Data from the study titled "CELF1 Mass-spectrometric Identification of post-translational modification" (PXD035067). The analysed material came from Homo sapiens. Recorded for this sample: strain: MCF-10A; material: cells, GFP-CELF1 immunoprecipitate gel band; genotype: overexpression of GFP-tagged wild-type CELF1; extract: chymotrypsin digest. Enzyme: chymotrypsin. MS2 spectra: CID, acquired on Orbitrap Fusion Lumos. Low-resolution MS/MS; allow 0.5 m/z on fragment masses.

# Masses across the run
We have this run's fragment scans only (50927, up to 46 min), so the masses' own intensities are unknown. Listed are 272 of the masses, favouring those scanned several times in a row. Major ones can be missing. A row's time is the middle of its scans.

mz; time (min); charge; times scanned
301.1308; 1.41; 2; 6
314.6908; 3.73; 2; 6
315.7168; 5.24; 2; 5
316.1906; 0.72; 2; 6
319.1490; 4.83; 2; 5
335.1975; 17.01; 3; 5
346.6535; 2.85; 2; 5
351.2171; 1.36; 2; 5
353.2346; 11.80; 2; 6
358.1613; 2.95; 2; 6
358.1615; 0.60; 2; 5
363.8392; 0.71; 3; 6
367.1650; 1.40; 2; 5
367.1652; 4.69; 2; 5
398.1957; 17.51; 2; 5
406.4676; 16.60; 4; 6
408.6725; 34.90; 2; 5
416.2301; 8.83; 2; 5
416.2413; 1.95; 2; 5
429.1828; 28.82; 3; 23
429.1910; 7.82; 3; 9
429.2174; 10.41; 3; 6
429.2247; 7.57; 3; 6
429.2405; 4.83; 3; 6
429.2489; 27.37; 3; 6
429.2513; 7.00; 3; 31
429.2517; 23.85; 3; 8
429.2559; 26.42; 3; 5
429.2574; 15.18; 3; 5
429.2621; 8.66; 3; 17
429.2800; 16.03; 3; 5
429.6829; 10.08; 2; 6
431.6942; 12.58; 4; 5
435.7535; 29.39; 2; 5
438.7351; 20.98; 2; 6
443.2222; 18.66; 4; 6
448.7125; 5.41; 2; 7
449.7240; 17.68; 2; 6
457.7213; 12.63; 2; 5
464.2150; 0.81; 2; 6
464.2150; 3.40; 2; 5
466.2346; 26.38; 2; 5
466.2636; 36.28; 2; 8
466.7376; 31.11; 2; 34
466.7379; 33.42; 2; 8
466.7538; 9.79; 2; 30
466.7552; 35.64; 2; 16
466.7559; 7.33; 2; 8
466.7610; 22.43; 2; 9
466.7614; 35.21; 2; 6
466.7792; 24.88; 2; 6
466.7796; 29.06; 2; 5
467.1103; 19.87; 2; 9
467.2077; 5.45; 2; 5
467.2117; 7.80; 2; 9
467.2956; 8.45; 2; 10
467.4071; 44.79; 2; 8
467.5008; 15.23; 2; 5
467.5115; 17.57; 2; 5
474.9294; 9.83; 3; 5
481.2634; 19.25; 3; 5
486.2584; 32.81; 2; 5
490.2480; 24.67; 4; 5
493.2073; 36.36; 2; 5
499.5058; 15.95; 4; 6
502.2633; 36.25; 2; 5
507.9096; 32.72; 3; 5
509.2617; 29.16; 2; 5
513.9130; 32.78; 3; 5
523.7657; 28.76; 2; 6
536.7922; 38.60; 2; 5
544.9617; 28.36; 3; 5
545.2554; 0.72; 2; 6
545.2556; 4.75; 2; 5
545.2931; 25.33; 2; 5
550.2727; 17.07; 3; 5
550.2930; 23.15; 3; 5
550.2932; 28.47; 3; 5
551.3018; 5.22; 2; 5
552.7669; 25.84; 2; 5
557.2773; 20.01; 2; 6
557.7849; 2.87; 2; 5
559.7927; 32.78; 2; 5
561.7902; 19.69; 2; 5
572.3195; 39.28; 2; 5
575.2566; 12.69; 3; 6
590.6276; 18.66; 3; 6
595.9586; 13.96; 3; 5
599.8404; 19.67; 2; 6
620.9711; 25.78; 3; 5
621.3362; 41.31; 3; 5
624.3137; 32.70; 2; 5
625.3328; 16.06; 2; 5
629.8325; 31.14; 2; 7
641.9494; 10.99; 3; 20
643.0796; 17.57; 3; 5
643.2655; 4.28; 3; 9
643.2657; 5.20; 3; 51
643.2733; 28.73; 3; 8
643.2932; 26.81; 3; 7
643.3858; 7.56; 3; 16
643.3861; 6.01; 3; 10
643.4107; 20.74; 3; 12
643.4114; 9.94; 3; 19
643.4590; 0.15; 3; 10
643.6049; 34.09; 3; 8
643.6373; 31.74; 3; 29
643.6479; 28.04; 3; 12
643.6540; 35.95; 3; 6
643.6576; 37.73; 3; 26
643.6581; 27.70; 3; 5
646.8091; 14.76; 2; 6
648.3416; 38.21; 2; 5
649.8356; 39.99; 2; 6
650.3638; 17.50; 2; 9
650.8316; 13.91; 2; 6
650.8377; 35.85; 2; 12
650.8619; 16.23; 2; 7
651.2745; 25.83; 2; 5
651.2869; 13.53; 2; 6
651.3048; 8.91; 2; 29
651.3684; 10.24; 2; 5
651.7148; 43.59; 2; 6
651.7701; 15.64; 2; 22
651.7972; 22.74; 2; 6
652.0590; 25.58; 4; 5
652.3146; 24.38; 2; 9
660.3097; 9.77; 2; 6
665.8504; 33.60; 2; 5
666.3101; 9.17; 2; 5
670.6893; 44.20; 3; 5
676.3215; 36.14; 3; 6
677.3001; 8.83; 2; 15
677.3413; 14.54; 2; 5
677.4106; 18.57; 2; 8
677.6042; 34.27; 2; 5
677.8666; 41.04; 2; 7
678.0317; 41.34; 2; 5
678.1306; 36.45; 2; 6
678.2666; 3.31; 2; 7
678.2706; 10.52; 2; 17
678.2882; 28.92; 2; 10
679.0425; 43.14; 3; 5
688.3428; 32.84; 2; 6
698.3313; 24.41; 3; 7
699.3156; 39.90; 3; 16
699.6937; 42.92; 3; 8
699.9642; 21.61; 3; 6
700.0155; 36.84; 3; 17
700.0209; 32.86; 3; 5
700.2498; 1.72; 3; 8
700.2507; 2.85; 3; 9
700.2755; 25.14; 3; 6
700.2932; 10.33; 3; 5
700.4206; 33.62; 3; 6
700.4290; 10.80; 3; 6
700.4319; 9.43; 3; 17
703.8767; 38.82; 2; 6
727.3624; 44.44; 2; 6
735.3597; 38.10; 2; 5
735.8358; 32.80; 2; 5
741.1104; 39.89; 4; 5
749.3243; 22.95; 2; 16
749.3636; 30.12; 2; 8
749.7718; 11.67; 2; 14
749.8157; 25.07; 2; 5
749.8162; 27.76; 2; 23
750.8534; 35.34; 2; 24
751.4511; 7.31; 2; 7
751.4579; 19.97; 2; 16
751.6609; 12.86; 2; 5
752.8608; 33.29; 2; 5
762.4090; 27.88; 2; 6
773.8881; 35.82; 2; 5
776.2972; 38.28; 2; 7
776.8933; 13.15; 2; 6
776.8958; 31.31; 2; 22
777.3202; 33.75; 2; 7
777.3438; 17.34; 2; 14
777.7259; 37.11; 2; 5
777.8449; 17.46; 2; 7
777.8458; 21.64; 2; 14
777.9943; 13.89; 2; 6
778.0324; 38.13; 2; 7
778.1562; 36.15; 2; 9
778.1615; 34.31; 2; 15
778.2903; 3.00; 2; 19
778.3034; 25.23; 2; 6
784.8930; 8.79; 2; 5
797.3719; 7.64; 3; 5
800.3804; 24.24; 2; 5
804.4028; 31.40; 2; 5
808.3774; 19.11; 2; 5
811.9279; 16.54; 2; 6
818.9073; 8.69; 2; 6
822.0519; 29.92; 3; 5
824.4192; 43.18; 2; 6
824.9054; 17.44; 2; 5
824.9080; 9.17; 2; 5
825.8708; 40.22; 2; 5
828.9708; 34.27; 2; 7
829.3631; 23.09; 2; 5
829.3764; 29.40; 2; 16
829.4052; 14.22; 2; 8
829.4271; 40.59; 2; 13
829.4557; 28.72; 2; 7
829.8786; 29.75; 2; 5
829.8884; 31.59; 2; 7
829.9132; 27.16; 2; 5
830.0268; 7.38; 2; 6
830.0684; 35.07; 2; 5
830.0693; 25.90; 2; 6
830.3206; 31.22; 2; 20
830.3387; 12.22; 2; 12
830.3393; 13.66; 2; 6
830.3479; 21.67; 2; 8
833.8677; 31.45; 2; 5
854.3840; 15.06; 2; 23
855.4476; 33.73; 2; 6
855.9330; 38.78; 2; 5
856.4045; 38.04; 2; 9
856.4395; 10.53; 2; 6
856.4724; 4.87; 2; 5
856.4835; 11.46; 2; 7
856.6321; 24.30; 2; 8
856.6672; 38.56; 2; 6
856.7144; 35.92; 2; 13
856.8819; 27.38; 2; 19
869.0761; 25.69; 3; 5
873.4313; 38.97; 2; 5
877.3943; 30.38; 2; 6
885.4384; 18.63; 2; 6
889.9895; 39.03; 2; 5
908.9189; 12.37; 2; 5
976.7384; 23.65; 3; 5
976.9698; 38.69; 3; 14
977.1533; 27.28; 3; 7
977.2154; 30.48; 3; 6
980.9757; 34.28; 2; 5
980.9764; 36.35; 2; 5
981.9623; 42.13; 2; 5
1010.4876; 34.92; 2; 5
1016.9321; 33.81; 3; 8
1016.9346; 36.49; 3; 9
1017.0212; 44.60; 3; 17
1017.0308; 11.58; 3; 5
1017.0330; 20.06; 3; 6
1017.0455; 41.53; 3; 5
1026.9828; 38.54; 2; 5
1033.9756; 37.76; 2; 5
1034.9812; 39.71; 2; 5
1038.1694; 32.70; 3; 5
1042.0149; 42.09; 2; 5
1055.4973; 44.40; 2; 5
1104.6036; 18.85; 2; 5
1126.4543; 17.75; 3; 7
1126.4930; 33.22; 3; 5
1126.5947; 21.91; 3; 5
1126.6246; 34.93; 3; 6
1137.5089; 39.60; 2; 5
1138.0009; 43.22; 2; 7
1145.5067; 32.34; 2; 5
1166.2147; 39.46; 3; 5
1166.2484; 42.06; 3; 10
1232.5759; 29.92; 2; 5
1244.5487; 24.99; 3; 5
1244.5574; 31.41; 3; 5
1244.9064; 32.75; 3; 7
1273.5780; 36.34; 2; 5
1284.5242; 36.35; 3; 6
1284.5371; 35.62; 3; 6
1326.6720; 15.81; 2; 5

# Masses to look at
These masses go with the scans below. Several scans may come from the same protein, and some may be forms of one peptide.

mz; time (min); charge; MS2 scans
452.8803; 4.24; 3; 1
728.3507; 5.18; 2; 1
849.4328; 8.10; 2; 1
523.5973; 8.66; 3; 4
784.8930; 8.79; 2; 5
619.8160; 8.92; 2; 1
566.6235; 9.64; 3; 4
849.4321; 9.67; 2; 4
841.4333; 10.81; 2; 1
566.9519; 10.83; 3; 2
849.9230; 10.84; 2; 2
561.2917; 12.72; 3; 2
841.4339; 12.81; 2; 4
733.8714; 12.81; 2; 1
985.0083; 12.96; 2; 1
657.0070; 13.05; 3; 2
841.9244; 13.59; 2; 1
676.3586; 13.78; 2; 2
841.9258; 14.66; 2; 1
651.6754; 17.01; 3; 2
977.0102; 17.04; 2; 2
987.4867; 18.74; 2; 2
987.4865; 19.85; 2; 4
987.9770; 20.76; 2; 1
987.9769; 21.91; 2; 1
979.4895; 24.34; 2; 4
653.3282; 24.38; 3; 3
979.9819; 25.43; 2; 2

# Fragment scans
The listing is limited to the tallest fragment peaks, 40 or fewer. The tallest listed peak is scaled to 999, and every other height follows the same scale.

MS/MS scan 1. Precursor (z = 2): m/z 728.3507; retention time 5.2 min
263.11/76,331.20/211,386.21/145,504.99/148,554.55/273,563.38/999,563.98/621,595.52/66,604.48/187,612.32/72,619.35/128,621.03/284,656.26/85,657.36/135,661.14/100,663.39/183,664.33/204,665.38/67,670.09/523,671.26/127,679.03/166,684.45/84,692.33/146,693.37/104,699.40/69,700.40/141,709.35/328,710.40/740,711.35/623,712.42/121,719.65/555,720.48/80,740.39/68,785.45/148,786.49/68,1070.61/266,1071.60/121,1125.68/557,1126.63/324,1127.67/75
Fragment annotation: y3 386.21, y5 657.36, y6 785.45, y9 1125.68, y9^2 563.38, y10^2 621.03, b3 331.20, b9 1070.61, b10^2 604.48, b11^2 670.09, y9-18^2 554.55, b10-18^2 595.52, p-18^2 719.65, y6 13C 786.49, b9 13C 1071.60, y9 13C 1126.63
Best candidate: SKDPNEKRDHMV [confident]

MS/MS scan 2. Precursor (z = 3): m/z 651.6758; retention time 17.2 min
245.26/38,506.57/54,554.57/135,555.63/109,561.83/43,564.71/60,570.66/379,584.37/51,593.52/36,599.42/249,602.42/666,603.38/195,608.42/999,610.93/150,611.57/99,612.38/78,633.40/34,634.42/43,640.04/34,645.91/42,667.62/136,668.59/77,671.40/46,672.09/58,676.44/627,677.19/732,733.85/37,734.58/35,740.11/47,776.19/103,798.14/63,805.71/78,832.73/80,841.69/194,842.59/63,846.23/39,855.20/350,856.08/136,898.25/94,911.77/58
Fragment annotation: y2 245.26, y8^2 506.57, y11^2 676.44, y12^2 733.85, y13^2 798.14, y14^2 841.69, y15^2 898.25, y15^3 599.42, b6 602.42, b13^2 740.11, b14^2 805.71, b15^2 855.20, b16^2 911.77, b16^3 608.42, y11-18^2 667.62, b6-18 584.37, y9^2 or b15^3 570.66, p-18^3 645.91, b6 13C 603.38
Best candidate: SALSKDPNEKRDHMVLL [confident]

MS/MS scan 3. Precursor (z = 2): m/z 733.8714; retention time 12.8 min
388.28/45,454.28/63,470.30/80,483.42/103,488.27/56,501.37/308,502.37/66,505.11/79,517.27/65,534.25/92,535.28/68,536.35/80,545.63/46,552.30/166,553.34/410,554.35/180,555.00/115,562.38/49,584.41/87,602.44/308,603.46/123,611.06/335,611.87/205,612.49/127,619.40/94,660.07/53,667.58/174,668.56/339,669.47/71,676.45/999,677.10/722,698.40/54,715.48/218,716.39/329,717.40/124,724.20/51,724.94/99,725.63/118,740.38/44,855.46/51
Fragment annotation: y5 612.49, y11^2 676.45, b5 584.41, b6 740.38, b7 855.46, b11^2 668.56, p-18^2 724.94
Best candidate: DPNEKRDHMVLL [confident]

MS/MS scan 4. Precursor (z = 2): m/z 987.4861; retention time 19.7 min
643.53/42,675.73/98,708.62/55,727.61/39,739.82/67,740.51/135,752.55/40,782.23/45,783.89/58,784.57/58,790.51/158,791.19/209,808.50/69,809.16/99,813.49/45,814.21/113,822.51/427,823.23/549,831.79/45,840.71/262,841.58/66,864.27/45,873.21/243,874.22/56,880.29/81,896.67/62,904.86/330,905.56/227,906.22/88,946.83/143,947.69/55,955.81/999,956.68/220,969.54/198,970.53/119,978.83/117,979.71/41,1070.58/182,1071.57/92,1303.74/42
Compared with scan 1, the neutral mass is about 518.27 Da heavier. Shared peaks include that scan's b9. Shifted by that mass, divided by the ion's charge: scan 1's y3 to 904.86 (y7 here), y6 to 1303.74 (y10 here), y9^2 to 822.51 (y13^2 here), y10^2 to 880.29 (y14^2 here).
Fragment annotation: y7 904.86, y10 1303.74, y13^2 822.51, y14^2 880.29, b8 955.81, b9 1070.58, b14^2 840.71, p-18^2 978.83, b8 13C 956.68, b9 13C 1071.57
Best candidate: SKDPNEKRDHM[Oxidation]VLLEF [confident]

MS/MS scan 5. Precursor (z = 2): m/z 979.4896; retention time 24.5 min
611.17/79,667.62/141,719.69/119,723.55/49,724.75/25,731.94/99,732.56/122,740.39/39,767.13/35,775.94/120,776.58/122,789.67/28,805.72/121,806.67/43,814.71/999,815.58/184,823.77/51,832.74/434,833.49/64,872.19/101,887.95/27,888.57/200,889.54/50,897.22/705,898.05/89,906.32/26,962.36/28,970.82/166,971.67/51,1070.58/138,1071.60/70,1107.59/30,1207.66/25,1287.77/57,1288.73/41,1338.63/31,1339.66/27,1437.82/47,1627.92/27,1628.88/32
Relative to scan 4, the neutral mass is about 15.99 Da lighter. Shared peaks include that scan's b9. Shifted by that mass, divided by the ion's charge: scan 4's b14^2 to 832.74, y7 to 888.57, y10 to 1287.77, y13^2 to 814.71, y14^2 to 872.19.
Fragment annotation: y7 888.57, y10 1287.77, y13 1627.92, y13^2 814.71, y14^2 872.19, b9 1070.58, b10 1207.66, b11 1338.63, b12 1437.82, b12^2 719.69, b13^2 775.94, b14^2 832.74, b15^2 897.22, y13-18^2 805.72, p-18^2 970.82, y7 13C 889.54, b9 13C 1071.60, y10 13C 1288.73, b11 13C 1339.66, y13 13C 1628.88
Best candidate: SKDPNEKRDHMVLLEF [confident]

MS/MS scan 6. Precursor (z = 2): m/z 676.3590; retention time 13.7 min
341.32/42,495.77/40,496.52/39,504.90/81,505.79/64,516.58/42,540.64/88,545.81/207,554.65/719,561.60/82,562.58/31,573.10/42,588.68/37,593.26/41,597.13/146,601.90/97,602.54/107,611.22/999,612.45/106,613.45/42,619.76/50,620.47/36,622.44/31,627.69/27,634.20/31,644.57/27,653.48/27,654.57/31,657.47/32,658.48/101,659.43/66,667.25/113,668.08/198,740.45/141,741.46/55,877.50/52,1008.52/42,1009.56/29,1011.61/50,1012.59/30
Against scan 3, this peptide measures about 115.02 Da lighter. Recurring here: that scan's y5. Shifted by that mass, divided by the ion's charge: that scan's b7 to 740.45 (b6 here), b11^2 to 611.22 (b10^2 here).
Fragment annotation: y5 612.45, y8 1011.61, b3 341.32, b6 740.45, b7 877.50, b8 1008.52, b8^2 504.90, b9^2 554.65, b10^2 611.22, b10-18^2 601.90, p-18^2 667.25, y5 13C 613.45, b6 13C 741.46, b8 13C 1009.56, y8 13C 1012.59
Best candidate: PNEKRDHMVLL [confident]

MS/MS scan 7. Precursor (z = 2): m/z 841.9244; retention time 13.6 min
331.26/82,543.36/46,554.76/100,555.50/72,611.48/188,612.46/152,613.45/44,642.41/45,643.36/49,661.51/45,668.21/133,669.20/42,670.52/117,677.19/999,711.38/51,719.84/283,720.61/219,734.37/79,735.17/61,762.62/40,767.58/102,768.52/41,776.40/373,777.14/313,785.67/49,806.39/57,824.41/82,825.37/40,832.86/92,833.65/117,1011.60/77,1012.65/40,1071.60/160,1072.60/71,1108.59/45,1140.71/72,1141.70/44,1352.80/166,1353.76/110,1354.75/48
Against scan 3, the neutral mass is about 216.11 Da heavier. The peaks in common include scan 3's y5. Shifted by that mass, divided by the ion's charge: scan 3's b7 to 1071.60 (b9 here), b11^2 to 776.40 (b13^2 here).
Fragment annotation: y5 612.46, y8 1011.60, y9 1140.71, y11 1352.80, y11^2 677.19, y12^2 734.37, b3 331.26, b5 543.36, b9 1071.60, b11^2 670.52, b12^2 719.84, b13^2 776.40, y11-18^2 668.21, b13-18^2 767.58, p-18^2 832.86, y5 13C 613.45, y8 13C 1012.65, b9 13C 1072.60, y9 13C 1141.70, y11 13C 1353.76
Best candidate: SKDPN[Deamidated]EKRDHMVLL [probable]

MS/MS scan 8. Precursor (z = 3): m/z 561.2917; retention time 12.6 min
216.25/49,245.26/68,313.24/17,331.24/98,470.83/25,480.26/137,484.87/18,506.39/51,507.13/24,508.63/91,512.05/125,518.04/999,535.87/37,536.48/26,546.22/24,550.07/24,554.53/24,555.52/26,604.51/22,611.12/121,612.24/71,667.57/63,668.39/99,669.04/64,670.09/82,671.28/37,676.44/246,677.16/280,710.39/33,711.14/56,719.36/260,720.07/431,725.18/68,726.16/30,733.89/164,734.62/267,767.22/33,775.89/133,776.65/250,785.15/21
Relative to scan 7, this peptide measures about 0.98 Da lighter. The peaks in common include scan 7's b3, b11^2, b12^2 and y12^2.
Fragment annotation: y2 245.26, y8^2 506.39, y11^2 676.44, y12^2 733.89, b2 216.25, b3 331.24, b9^2 535.87, b10^2 604.51, b11^2 670.09, b12^2 719.36, b12^3 480.26, b13^2 775.89, b13^3 518.04, b3-18 313.24
Best candidate: SKDPNEKRDHMVLL [confident]

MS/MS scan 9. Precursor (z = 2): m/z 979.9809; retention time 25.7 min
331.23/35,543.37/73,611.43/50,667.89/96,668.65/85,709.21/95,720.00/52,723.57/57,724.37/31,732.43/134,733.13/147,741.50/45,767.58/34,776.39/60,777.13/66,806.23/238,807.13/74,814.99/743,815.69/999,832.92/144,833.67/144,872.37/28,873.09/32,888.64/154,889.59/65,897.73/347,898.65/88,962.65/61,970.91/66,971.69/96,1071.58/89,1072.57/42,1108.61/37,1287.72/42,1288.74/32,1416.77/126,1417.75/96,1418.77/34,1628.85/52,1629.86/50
Against scan 5, this peptide measures about 0.98 Da heavier. Recurring here: scan 5's b12^2, b14^2, y7, y10, y13^2 and y14^2.
Fragment annotation: y7 888.64, y10 1287.72, y11 1416.77, y11^2 709.21, y13 1628.85, y13^2 814.99, y14^2 872.37, b3 331.23, b5 543.37, b9 1071.58, b12^2 720.00, b14^2 832.92, b15^2 897.73, y13-18^2 806.23, p-18^2 970.91, y7 13C 889.59, b9 13C 1072.57, y10 13C 1288.74, y11 13C 1417.75, y13 13C 1629.86
Best candidate: SKDPN[Deamidated]EKRDHMVLLEF [confident]

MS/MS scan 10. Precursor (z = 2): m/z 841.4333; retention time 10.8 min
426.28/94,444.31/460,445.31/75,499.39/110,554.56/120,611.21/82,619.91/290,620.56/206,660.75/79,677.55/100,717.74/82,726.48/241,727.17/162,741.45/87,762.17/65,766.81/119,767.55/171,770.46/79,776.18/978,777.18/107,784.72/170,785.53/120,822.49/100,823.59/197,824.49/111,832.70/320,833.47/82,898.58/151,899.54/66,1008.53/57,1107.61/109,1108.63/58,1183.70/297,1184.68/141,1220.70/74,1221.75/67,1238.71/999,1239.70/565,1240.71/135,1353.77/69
Fragment annotation: y4 499.39, y6 770.46, y7 898.58, y10 1238.71, y10^2 619.91, y11 1353.77, y11^2 677.55, y12^2 741.45, b4 444.31, b10 1183.70, b12^2 726.48, y10-18 1220.70, b4-18 426.28, b13^2 or y13-18^2 776.18, p-18^2 832.70, b4 13C 445.31, y7 13C 899.54, b10 13C 1184.68, y10 13C 1239.70
Best candidate: LSKDPNEKRDHMVL [confident]

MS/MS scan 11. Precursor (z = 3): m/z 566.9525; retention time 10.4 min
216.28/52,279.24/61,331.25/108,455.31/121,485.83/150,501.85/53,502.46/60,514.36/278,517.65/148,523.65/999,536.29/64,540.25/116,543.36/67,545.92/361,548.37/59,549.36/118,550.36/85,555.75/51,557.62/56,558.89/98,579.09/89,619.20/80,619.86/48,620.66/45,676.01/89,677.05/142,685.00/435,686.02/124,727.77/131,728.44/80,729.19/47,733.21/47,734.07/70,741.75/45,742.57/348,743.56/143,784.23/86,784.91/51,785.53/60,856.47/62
Relative to scan 7, the neutral mass is about 16.00 Da heavier. The peaks in common include scan 7's b3 and b5. Moved by the same mass, divided by the ion's charge: that scan's b12^2 to 727.77, b13^2 to 784.23, y11^2 to 685.00, y12^2 to 742.57.
Fragment annotation: y8^2 514.36, y9^2 579.09, y11^2 685.00, y12^2 742.57, b2 216.28, b3 331.25, b5 543.36, b9^2 536.29, b12^2 727.77, b12^3 485.83, b13^2 784.23, b13^3 523.65, y11-18^2 676.01
Best candidate: SKDPN[Deamidated]EKRDHM[Oxidation]VLL [probable]

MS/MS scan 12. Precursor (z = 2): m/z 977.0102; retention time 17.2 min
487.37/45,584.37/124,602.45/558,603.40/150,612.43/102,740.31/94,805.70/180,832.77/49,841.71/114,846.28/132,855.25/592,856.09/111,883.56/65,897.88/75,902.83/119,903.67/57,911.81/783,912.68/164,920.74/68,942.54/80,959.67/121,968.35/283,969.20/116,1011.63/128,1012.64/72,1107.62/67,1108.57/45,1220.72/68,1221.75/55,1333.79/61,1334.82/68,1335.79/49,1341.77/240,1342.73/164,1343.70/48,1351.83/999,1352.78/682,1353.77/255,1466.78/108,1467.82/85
Same neutral mass as scan 2, in a different charge state and at about the same time. Recurring here: scan 2's b6, b14^2, b15^2, b16^2 and y14^2.
Fragment annotation: y5 612.43, y7 883.56, y8 1011.63, y11 1351.83, y12 1466.78, y14^2 841.71, b5 487.37, b6 602.45, b9 942.54, b12 1341.77, b14^2 805.70, b15^2 855.25, b16^2 911.81, y11-18 1333.79, y11-17 1334.82, b6-18 584.37, p-18^2 968.35, b6 13C 603.40, y8 13C 1012.64, y11-17 13C 1335.79, b12 13C 1342.73, y11 13C 1352.78, y12 13C 1467.82
Best candidate: SALSKDPNEKRDHMVLL [confident]

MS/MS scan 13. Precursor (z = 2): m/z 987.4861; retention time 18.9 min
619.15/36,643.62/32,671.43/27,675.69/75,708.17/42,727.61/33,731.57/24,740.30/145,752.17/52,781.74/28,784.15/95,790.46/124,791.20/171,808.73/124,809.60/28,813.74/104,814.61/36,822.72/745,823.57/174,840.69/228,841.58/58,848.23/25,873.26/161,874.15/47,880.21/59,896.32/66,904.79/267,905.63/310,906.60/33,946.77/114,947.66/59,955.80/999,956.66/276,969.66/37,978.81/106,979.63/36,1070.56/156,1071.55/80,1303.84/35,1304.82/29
The same precursor as scan 4. The peaks in common include that scan's b8, b9, b14^2, y7, y10, y13^2 and y14^2.
Fragment annotation: y7 904.79, y10 1303.84, y13^2 822.72, y14^2 880.21, b6 671.43, b8 955.80, b9 1070.56, b13^2 784.15, b14^2 840.69, y13-18^2 813.74, b7-18 781.74, p-18^2 978.81, b8 13C 956.66, b9 13C 1071.55, y10 13C 1304.82
Best candidate: SKDPNEKRDHM[Oxidation]VLLEF [confident]

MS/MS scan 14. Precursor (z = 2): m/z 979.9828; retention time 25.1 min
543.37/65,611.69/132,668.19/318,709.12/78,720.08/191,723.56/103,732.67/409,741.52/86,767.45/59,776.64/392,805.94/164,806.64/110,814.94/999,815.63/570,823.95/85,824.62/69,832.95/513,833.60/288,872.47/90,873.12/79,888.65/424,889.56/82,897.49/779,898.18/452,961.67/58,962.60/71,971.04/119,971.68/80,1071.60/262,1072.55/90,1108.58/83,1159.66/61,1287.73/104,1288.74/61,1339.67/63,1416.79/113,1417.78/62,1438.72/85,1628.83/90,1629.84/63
The same precursor as scan 9. Recurring here: scan 9's b15^2, y7, y10, y11, y11^2, y13, y13^2 and y14^2.
Fragment annotation: y7 888.65, y9 1159.66, y10 1287.73, y11 1416.79, y11^2 709.12, y13 1628.83, y13^2 814.94, y14^2 872.47, b5 543.37, b9 1071.60, b11 1339.67, b12 1438.72, b12^2 720.08, b13^2 776.64, b14^2 832.95, b15^2 897.49, y13-18^2 805.94, b13-18^2 767.45, p-18^2 971.04, y7 13C 889.56, b9 13C 1072.55, y10 13C 1288.74, y11 13C 1417.78, y13 13C 1629.84
Best candidate: SKDPN[Deamidated]EKRDHMVLLEF [probable]

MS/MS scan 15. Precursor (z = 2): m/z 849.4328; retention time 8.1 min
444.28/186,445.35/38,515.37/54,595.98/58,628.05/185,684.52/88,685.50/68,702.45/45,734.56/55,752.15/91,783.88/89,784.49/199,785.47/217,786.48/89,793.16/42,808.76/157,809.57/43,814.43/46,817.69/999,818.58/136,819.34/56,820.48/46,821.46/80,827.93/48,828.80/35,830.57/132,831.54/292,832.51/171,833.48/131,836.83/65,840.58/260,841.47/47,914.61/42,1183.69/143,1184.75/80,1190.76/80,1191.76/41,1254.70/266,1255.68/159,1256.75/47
Against scan 10, the neutral mass is about 16.00 Da heavier. Shared peaks include scan 10's b4 and b10. Moved by the same mass, divided by the ion's charge: scan 10's b12^2 to 734.56, y4 to 515.37, y6 to 786.48, y7 to 914.61, y10 to 1254.70.
Fragment annotation: y4 515.37, y6 786.48, y7 914.61, y10 1254.70, y10^2 628.05, y13^2 793.16, b4 444.28, b7 784.49, b10 1183.69, b12^2 734.56, b13^2 or y13-18^2 783.88, p-18^2 840.58, b4 13C 445.35, b10 13C 1184.75, y10 13C 1255.68
Best candidate: LSKDPNEKRDHM[Oxidation]VL [confident]

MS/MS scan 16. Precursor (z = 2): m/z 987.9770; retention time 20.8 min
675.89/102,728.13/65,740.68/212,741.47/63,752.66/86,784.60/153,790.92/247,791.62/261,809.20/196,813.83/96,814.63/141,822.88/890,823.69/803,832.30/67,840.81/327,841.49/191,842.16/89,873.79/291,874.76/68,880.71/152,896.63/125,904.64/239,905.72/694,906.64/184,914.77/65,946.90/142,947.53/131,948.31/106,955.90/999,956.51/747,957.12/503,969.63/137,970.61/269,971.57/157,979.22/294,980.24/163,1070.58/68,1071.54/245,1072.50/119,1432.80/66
Against scan 4, this peptide measures about 0.98 Da heavier. The peaks in common include that scan's b14^2, y7, y13^2 and y14^2.
Fragment annotation: y7 904.64, y11 1432.80, y13^2 822.88, y14^2 880.71, b8 956.51, b9 1071.54, b12^2 728.13, b13^2 784.60, b14^2 840.81, b15^2 905.72, p-18^2 979.22, b9 13C 1072.50
Best candidate: SKDPN[Deamidated]EKRDHM[Oxidation]VLLEF [probable]

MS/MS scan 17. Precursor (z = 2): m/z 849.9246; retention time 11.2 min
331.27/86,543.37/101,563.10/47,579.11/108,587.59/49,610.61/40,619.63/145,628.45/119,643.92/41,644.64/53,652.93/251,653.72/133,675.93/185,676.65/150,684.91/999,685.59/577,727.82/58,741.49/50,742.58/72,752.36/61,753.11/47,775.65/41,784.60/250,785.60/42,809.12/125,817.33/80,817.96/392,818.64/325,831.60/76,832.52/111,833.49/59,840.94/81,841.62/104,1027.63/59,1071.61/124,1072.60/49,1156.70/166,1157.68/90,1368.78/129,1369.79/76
Same neutral mass as scan 11, in a different charge state. The peaks in common include scan 11's b3, b5, b13^2, y9^2, y11^2 and y12^2.
Fragment annotation: y5 628.45, y8 1027.63, y9 1156.70, y9^2 579.11, y11 1368.78, y11^2 684.91, y12^2 742.58, b3 331.27, b5 543.37, b9 1071.61, b13^2 784.60, y11-18^2 675.93, p-18^2 840.94, b9 13C 1072.60, y9 13C 1157.68, y11 13C 1369.79
Best candidate: SKDPN[Deamidated]EKRDHM[Oxidation]VLL [confident]

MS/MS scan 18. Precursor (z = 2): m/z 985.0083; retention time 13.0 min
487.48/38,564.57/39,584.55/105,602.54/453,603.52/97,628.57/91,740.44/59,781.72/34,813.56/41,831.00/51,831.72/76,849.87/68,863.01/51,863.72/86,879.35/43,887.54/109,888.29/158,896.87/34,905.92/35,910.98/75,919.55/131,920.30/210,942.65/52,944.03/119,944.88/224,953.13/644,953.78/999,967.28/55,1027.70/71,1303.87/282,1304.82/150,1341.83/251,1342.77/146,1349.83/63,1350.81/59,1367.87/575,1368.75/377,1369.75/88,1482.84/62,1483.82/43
Compared with scan 12, the neutral mass is about 16.00 Da heavier. Recurring here: that scan's b5, b6, b9 and b12. Shifted by that mass, divided by the ion's charge: that scan's b15^2 to 863.01, b16^2 to 919.55, y5 to 628.57, y8 to 1027.70, y11 to 1367.87.
Fragment annotation: y5 628.57, y8 1027.70, y11 1367.87, y12 1482.84, y14^2 849.87, b5 487.48, b6 602.54, b8 813.56, b9 942.65, b12 1341.83, b15^2 863.01, b16^2 919.55, y11-18 1349.83, b6-18 584.55, b6 13C 603.52, b12 13C 1342.77, y11 13C 1368.75, y12 13C 1483.82
Best candidate: SALSKDPNEKRDHM[Oxidation]VLL [confident]

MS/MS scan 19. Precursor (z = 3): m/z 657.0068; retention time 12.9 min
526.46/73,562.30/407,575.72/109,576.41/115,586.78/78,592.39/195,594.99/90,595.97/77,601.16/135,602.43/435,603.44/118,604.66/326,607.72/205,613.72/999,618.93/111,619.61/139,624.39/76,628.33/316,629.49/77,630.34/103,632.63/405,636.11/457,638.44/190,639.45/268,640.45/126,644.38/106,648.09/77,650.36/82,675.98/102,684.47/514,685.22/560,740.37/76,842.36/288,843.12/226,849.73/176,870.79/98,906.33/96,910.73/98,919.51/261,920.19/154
The same neutral mass as scan 18, in a different charge state and at about the same time. Recurring here: that scan's b6, b16^2, y5 and y14^2.
Fragment annotation: y5 628.33, y10^2 636.11, y11^2 684.47, y14^2 849.73, y15^2 906.33, y15^3 604.66, b6 602.43, b16^2 919.51, b11^2 or b16^3 613.72, b6 13C 603.44, y5 13C 629.49
Best candidate: SALSKDPNEKRDHM[Oxidation]VLL [probable]

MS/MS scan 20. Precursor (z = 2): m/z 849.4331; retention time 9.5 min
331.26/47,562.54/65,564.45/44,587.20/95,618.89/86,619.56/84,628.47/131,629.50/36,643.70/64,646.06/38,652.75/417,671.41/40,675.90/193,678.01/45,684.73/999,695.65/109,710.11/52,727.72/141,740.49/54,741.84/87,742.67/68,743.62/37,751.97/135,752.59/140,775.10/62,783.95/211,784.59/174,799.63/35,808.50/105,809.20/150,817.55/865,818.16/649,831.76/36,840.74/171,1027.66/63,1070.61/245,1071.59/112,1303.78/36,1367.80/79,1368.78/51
Relative to scan 17, this peptide measures about 0.98 Da lighter. Shared peaks include that scan's b3, y5, y8 and y11^2.
Fragment annotation: y5 628.47, y8 1027.66, y11 1367.80, y11^2 684.73, y12^2 741.84, b3 331.26, b6 671.41, b7 799.63, b9 1070.61, b11^2 678.01, b12^2 727.72, b13^2 783.95, p-18^2 840.74, y5 13C 629.50, b9 13C 1071.59, y11 13C 1368.78
Best candidate: SKDPNEKRDHM[Oxidation]VLL [confident]

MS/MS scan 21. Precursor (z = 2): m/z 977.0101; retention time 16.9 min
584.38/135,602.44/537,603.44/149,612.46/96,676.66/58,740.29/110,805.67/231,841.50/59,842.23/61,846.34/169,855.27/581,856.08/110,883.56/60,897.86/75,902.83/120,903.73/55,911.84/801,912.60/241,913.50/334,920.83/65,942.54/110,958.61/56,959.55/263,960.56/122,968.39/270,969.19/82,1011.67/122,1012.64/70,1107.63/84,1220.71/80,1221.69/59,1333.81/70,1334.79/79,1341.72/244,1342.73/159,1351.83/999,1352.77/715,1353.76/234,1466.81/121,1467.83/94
Same neutral mass as scan 2, at another charge and at about the same time. Shared peaks include scan 2's b6, b14^2, b15^2, b16^2, y11^2 and y14^2.
Fragment annotation: y5 612.46, y7 883.56, y8 1011.67, y11 1351.83, y11^2 676.66, y12 1466.81, y14^2 841.50, b6 602.44, b9 942.54, b12 1341.72, b14^2 805.67, b15^2 855.27, b16^2 911.84, y11-18 1333.81, y11-17 1334.79, b6-18 584.38, p-18^2 968.39, b6 13C 603.44, y8 13C 1012.64, b12 13C 1342.73, y11 13C 1352.77, y12 13C 1467.83
Best candidate: SALSKDPNEKRDHMVLL [confident]

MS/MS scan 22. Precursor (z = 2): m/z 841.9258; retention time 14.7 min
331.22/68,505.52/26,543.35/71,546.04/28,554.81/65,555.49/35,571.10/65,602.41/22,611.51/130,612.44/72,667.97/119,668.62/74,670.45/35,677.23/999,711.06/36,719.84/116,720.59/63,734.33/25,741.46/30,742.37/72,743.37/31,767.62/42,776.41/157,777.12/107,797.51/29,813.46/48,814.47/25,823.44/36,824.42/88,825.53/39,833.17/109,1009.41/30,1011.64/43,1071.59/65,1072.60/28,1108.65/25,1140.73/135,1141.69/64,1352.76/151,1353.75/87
Same precursor as scan 7. The peaks in common include that scan's b9, b12^2, b13^2, y5, y8, y9, y11 and y11^2.
Fragment annotation: y5 612.44, y8 1011.64, y9 1140.73, y9^2 571.10, y11 1352.76, y11^2 677.23, b3 331.22, b5 543.35, b9 1071.59, b12^2 719.84, b13^2 776.41, y11-18^2 667.97, p-18^2 833.17, b9 13C 1072.60, y9 13C 1141.69, y11 13C 1353.75
Best candidate: SKDPN[Deamidated]EKRDHMVLL [confident]

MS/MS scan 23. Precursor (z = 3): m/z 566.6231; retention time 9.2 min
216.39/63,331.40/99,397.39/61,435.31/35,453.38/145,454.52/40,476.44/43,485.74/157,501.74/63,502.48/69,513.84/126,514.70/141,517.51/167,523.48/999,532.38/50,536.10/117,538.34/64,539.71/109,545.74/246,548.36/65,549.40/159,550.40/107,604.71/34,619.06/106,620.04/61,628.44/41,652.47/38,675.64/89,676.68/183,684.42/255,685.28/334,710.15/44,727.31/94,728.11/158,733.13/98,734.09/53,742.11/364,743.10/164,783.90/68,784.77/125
Same neutral mass as scan 20, in a different charge state and at about the same time. Recurring here: scan 20's b12^2, b13^2, y5, y11^2 and y12^2.
Fragment annotation: y5 628.44, y8^2 514.70, y11^2 684.42, y12^2 742.11, b9^2 536.10, b12^2 727.31, b13^2 783.90
Best candidate: SKDPNEKRDHM[Oxidation]VLL [confident]

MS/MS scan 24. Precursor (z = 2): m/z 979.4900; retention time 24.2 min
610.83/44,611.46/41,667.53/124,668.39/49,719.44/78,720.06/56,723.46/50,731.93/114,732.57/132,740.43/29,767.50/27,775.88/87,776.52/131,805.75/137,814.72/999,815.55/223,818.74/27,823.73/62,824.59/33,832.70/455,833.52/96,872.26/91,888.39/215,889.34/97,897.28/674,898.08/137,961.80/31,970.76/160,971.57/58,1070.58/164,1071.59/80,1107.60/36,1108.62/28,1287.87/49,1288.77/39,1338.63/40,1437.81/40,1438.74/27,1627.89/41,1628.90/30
Same precursor as scan 5 and at about the same time. Shared peaks include scan 5's b13^2, b14^2, b15^2, y7, y10, y13, y13^2 and y14^2.
Fragment annotation: y7 888.39, y10 1287.87, y13 1627.89, y13^2 814.72, y14^2 872.26, b9 1070.58, b11 1338.63, b12 1437.81, b12^2 719.44, b13^2 775.88, b14^2 832.70, b15^2 897.28, y13-18^2 805.75, p-18^2 970.76, y7 13C 889.34, b9 13C 1071.59, y10 13C 1288.77, b12 13C 1438.74, y13 13C 1628.90
Best candidate: SKDPNEKRDHMVLLEF [confident]

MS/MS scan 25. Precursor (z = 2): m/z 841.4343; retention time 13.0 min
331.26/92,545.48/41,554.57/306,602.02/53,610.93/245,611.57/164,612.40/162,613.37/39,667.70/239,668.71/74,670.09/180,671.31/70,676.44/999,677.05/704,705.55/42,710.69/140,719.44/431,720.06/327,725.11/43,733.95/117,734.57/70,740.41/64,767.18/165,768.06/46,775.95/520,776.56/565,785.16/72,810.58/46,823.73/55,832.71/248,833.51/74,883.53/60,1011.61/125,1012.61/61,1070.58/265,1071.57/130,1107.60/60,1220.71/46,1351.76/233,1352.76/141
Same neutral mass as scan 8, at another charge and at about the same time. Shared peaks include that scan's b3, b11^2, b12^2, b13^2, y11^2 and y12^2.
Fragment annotation: y5 612.40, y7 883.53, y8 1011.61, y11 1351.76, y11^2 676.44, y12^2 733.95, b3 331.26, b6 671.31, b9 1070.58, b11^2 670.09, b12^2 719.44, b13^2 775.95, p-18^2 832.71, y5 13C 613.37, y8 13C 1012.61, b9 13C 1071.57, y11 13C 1352.76
Best candidate: SKDPNEKRDHMVLL [confident]

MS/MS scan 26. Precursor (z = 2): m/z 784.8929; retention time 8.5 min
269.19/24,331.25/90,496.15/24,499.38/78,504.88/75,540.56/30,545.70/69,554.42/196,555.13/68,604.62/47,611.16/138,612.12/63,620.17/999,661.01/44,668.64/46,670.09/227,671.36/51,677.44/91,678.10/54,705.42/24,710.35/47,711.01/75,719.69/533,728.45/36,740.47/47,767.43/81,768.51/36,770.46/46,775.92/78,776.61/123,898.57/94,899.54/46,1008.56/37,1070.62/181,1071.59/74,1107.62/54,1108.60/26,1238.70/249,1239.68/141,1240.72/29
Against scan 10, this peptide measures about 113.08 Da lighter. Recurring here: scan 10's y4, y6, y7, y10, y10^2 and y11^2. Moved by the same mass, divided by the ion's charge: scan 10's b4 to 331.25 (b3 here), b10 to 1070.62 (b9 here), b12^2 to 670.09 (b11^2 here).
Fragment annotation: y4 499.38, y6 770.46, y7 898.57, y10 1238.70, y10^2 620.17, y11^2 677.44, b3 331.25, b6 671.36, b9 1070.62, b11^2 670.09, b12^2 719.69, y10-18^2 611.16, p-18^2 775.92, y7 13C 899.54, b9 13C 1071.59, y10 13C 1239.68
Best candidate: SKDPNEKRDHMVL [confident]

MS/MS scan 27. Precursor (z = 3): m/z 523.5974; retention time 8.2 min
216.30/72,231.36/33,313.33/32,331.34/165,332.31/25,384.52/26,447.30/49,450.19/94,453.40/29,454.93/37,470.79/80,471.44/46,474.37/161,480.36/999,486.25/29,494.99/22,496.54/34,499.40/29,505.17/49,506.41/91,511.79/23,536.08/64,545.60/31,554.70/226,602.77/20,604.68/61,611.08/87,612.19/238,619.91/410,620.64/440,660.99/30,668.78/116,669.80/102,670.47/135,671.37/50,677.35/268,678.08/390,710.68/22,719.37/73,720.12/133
The same neutral mass as scan 26, at another charge and at about the same time. Shared peaks include scan 26's b3, y4, y10^2 and y11^2.
Fragment annotation: y2 231.36, y4 499.40, y7^2 450.19, y10^2 619.91, y11^2 677.35, b2 216.30, b3 331.34, b9^2 536.08, b12^3 480.36, y10-18^2 611.08
Best candidate: SKDPNEKRDHMVL [confident]

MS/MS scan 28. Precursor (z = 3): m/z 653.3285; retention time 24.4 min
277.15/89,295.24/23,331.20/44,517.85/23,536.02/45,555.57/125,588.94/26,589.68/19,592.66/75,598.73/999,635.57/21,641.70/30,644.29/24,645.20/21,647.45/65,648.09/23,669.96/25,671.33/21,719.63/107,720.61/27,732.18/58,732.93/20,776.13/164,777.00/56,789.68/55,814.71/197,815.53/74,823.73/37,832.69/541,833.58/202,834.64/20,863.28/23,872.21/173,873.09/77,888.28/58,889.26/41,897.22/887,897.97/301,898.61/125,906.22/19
The same neutral mass as scan 5, in a different charge state and at about the same time. Recurring here: that scan's b12^2, b13^2, b14^2, b15^2, y13^2 and y14^2.
Fragment annotation: y2 295.24, y10^2 644.29, y13^2 814.71, y14^2 872.21, b3 331.20, b6 671.33, b9^2 536.02, b11^2 669.96, b12^2 719.63, b13^2 776.13, b14^2 832.69, b14^3 555.57, b15^2 897.22, b15^3 598.73, y2-18 277.15, p-18^3 647.45
Best candidate: SKDPNEKRDHMVLLEF [confident]

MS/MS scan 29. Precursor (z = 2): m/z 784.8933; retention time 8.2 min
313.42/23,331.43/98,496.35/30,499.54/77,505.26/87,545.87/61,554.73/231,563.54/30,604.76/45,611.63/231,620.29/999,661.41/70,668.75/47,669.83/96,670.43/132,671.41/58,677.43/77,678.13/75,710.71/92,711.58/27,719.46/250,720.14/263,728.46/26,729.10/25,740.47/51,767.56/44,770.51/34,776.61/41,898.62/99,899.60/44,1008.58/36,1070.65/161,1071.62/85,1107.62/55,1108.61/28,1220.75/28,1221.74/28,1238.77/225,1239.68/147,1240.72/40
The same precursor as scan 26 and at about the same time. Shared peaks include that scan's b9, b12^2, y4, y6, y7, y10, y10^2 and y11^2.
Fragment annotation: y4 499.54, y6 770.51, y7 898.62, y10 1238.77, y10^2 620.29, y11^2 677.43, b3 331.43, b6 671.41, b9 1070.65, b12^2 719.46, y10-18 1220.75, y10-17 1221.74, y7 13C 899.60, b9 13C 1071.62, y10 13C 1239.68
Best candidate: SKDPNEKRDHMVL [confident]

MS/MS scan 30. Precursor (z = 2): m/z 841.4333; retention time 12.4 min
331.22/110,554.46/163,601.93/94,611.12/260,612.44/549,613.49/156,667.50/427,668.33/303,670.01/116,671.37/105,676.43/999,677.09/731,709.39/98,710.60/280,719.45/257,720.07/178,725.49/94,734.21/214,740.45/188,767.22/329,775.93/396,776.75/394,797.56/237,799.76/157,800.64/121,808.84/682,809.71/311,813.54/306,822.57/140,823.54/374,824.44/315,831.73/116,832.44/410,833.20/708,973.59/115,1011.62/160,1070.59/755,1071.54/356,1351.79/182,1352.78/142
Same neutral mass as scan 8, at another charge and at about the same time. Recurring here: scan 8's b3, b11^2, b12^2, b13^2, y11^2 and y12^2.
Fragment annotation: y5 612.44, y8 1011.62, y11 1351.79, y11^2 676.43, y12^2 734.21, b3 331.22, b6 671.37, b9 1070.59, b11^2 670.01, b12^2 719.45, b13^2 775.93, y6-18 709.39, p-18^2 832.44, y5 13C 613.49, b9 13C 1071.54, y11 13C 1352.78
Best candidate: SKDPNEKRDHMVLL [confident]

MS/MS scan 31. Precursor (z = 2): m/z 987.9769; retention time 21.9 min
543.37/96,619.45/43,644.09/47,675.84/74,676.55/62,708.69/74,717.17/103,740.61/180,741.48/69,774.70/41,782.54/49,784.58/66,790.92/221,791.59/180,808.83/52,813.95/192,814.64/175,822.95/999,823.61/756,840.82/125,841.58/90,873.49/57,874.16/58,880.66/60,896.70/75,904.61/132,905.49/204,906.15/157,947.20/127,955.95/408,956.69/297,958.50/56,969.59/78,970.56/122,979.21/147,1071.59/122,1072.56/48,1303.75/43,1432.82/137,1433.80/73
Same precursor as scan 16. Shared peaks include that scan's b8, b9, b13^2, b15^2, y7, y11, y13^2 and y14^2.
Fragment annotation: y7 904.61, y10 1303.75, y11 1432.82, y11^2 717.17, y12^2 774.70, y13^2 822.95, y14^2 880.66, b5 543.37, b8 956.69, b9 1071.59, b13^2 784.58, b15^2 905.49, b7-18 782.54, p-18^2 979.21, b9 13C 1072.56, y11 13C 1433.80
Best candidate: SKDPN[Deamidated]EKRDHM[Oxidation]VLLEF [confident]

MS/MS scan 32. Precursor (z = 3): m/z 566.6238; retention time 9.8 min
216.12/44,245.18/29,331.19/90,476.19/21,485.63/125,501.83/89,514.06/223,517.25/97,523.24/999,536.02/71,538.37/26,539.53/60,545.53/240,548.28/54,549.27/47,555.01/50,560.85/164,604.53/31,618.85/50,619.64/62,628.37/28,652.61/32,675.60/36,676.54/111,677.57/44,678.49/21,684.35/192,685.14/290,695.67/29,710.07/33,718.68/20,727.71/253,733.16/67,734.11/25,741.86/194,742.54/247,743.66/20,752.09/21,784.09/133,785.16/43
The same neutral mass as scan 20, in a different charge state and at about the same time. Shared peaks include scan 20's b3, b12^2, b13^2, y5, y11^2 and y12^2.
Fragment annotation: y2 245.18, y5 628.37, y11^2 684.35, y12^2 741.86, b2 216.12, b3 331.19, b9^2 536.02, b10^2 604.53, b12^2 727.71, b12^3 485.63, b13^2 784.09, b13^3 523.24, p-18^3 560.85
Best candidate: SKDPNEKRDHM[Oxidation]VLL [confident]

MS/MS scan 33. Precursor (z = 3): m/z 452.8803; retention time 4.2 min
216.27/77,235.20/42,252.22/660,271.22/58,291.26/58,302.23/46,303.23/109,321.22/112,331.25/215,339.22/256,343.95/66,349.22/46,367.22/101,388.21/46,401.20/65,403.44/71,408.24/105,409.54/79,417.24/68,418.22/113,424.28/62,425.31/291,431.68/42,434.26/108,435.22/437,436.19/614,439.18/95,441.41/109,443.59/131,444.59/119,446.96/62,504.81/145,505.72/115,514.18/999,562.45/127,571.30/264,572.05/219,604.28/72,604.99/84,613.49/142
Against scan 1, the neutral mass is about 99.07 Da lighter. Recurring here: scan 1's b3 and b10^2. Shifted by that mass, divided by the ion's charge: scan 1's y9^2 to 514.18 (y8^2 here), y10^2 to 571.30 (y9^2 here).
Fragment annotation: y5^2 343.95, y6^2 408.24, y8^2 514.18, y9^2 571.30, b2 216.27, b3 331.25, b10^2 604.28, a3 303.23
Best candidate: SKDPNEKRDHM [confident]

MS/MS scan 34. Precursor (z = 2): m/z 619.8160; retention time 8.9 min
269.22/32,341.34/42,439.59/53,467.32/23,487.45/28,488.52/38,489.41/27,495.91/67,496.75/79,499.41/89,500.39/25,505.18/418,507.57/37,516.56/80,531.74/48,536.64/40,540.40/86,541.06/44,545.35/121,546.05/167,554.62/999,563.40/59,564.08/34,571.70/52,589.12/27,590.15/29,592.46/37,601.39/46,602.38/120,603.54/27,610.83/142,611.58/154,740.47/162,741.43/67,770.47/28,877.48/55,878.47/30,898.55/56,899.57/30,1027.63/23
Compared with scan 6, this peptide measures about 113.09 Da lighter. Recurring here: scan 6's b3, b6, b7 and b9^2. Shifted by that mass: that scan's y5 to 499.41 (y4 here), y8 to 898.55 (y7 here).
Fragment annotation: y4 499.41, y6 770.47, y7 898.55, y8 1027.63, b3 341.34, b6 740.47, b7 877.48, b9^2 554.62, b9-18^2 545.35, b8^2 or y8-18^2 505.18, p-18^2 610.83, y4 13C 500.39, b6 13C 741.43, b7 13C 878.47, y7 13C 899.57
Best candidate: PNEKRDHMVL [confident]

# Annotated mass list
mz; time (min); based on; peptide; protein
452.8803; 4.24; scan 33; SKDPNEKRDHM; GFP
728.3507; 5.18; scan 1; SKDPNEKRDHMV; GFP
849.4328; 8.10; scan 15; LSKDPNEKRDHM[Oxidation]VL; GFP
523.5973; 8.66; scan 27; SKDPNEKRDHMVL; GFP
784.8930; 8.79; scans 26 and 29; SKDPNEKRDHMVL; GFP
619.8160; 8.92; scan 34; PNEKRDHMVL; GFP
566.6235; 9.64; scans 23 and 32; SKDPNEKRDHM[Oxidation]VLL; GFP
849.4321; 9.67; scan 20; SKDPNEKRDHM[Oxidation]VLL; GFP
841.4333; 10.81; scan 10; LSKDPNEKRDHMVL; GFP
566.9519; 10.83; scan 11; SKDPN[Deamidated]EKRDHM[Oxidation]VLL; GFP
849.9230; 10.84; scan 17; SKDPN[Deamidated]EKRDHM[Oxidation]VLL; GFP
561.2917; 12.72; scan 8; SKDPNEKRDHMVLL; GFP
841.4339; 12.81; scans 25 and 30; SKDPNEKRDHMVLL; GFP
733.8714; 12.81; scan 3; DPNEKRDHMVLL; GFP
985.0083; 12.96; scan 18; SALSKDPNEKRDHM[Oxidation]VLL; GFP
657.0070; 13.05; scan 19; SALSKDPNEKRDHM[Oxidation]VLL; GFP
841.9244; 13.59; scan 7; SKDPN[Deamidated]EKRDHMVLL; GFP
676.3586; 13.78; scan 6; PNEKRDHMVLL; GFP
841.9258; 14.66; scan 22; SKDPN[Deamidated]EKRDHMVLL; GFP
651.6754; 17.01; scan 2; SALSKDPNEKRDHMVLL; GFP
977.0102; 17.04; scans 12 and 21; SALSKDPNEKRDHMVLL; GFP
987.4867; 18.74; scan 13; SKDPNEKRDHM[Oxidation]VLLEF; GFP
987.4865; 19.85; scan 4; SKDPNEKRDHM[Oxidation]VLLEF; GFP
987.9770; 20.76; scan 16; SKDPN[Deamidated]EKRDHM[Oxidation]VLLEF; GFP
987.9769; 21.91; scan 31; SKDPN[Deamidated]EKRDHM[Oxidation]VLLEF; GFP
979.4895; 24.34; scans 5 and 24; SKDPNEKRDHMVLLEF; GFP
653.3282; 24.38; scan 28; SKDPNEKRDHMVLLEF; GFP
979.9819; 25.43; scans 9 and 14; SKDPN[Deamidated]EKRDHMVLLEF; GFP

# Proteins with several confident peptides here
- Scans 1, 2, 3, 4, 5, 6, 7, 8, 9, 10, 11, 12, 13, 14, 15, 16, 17, 18, 19, 20, 21, 22, 23, 24, 25, 26, 27, 28, 29, 30, 31, 32, 33 and 34: 10 peptides of Green fluorescent protein (GFP, P42212, Aequorea victoria). These scans cover residues 205-223 of its 238 residues.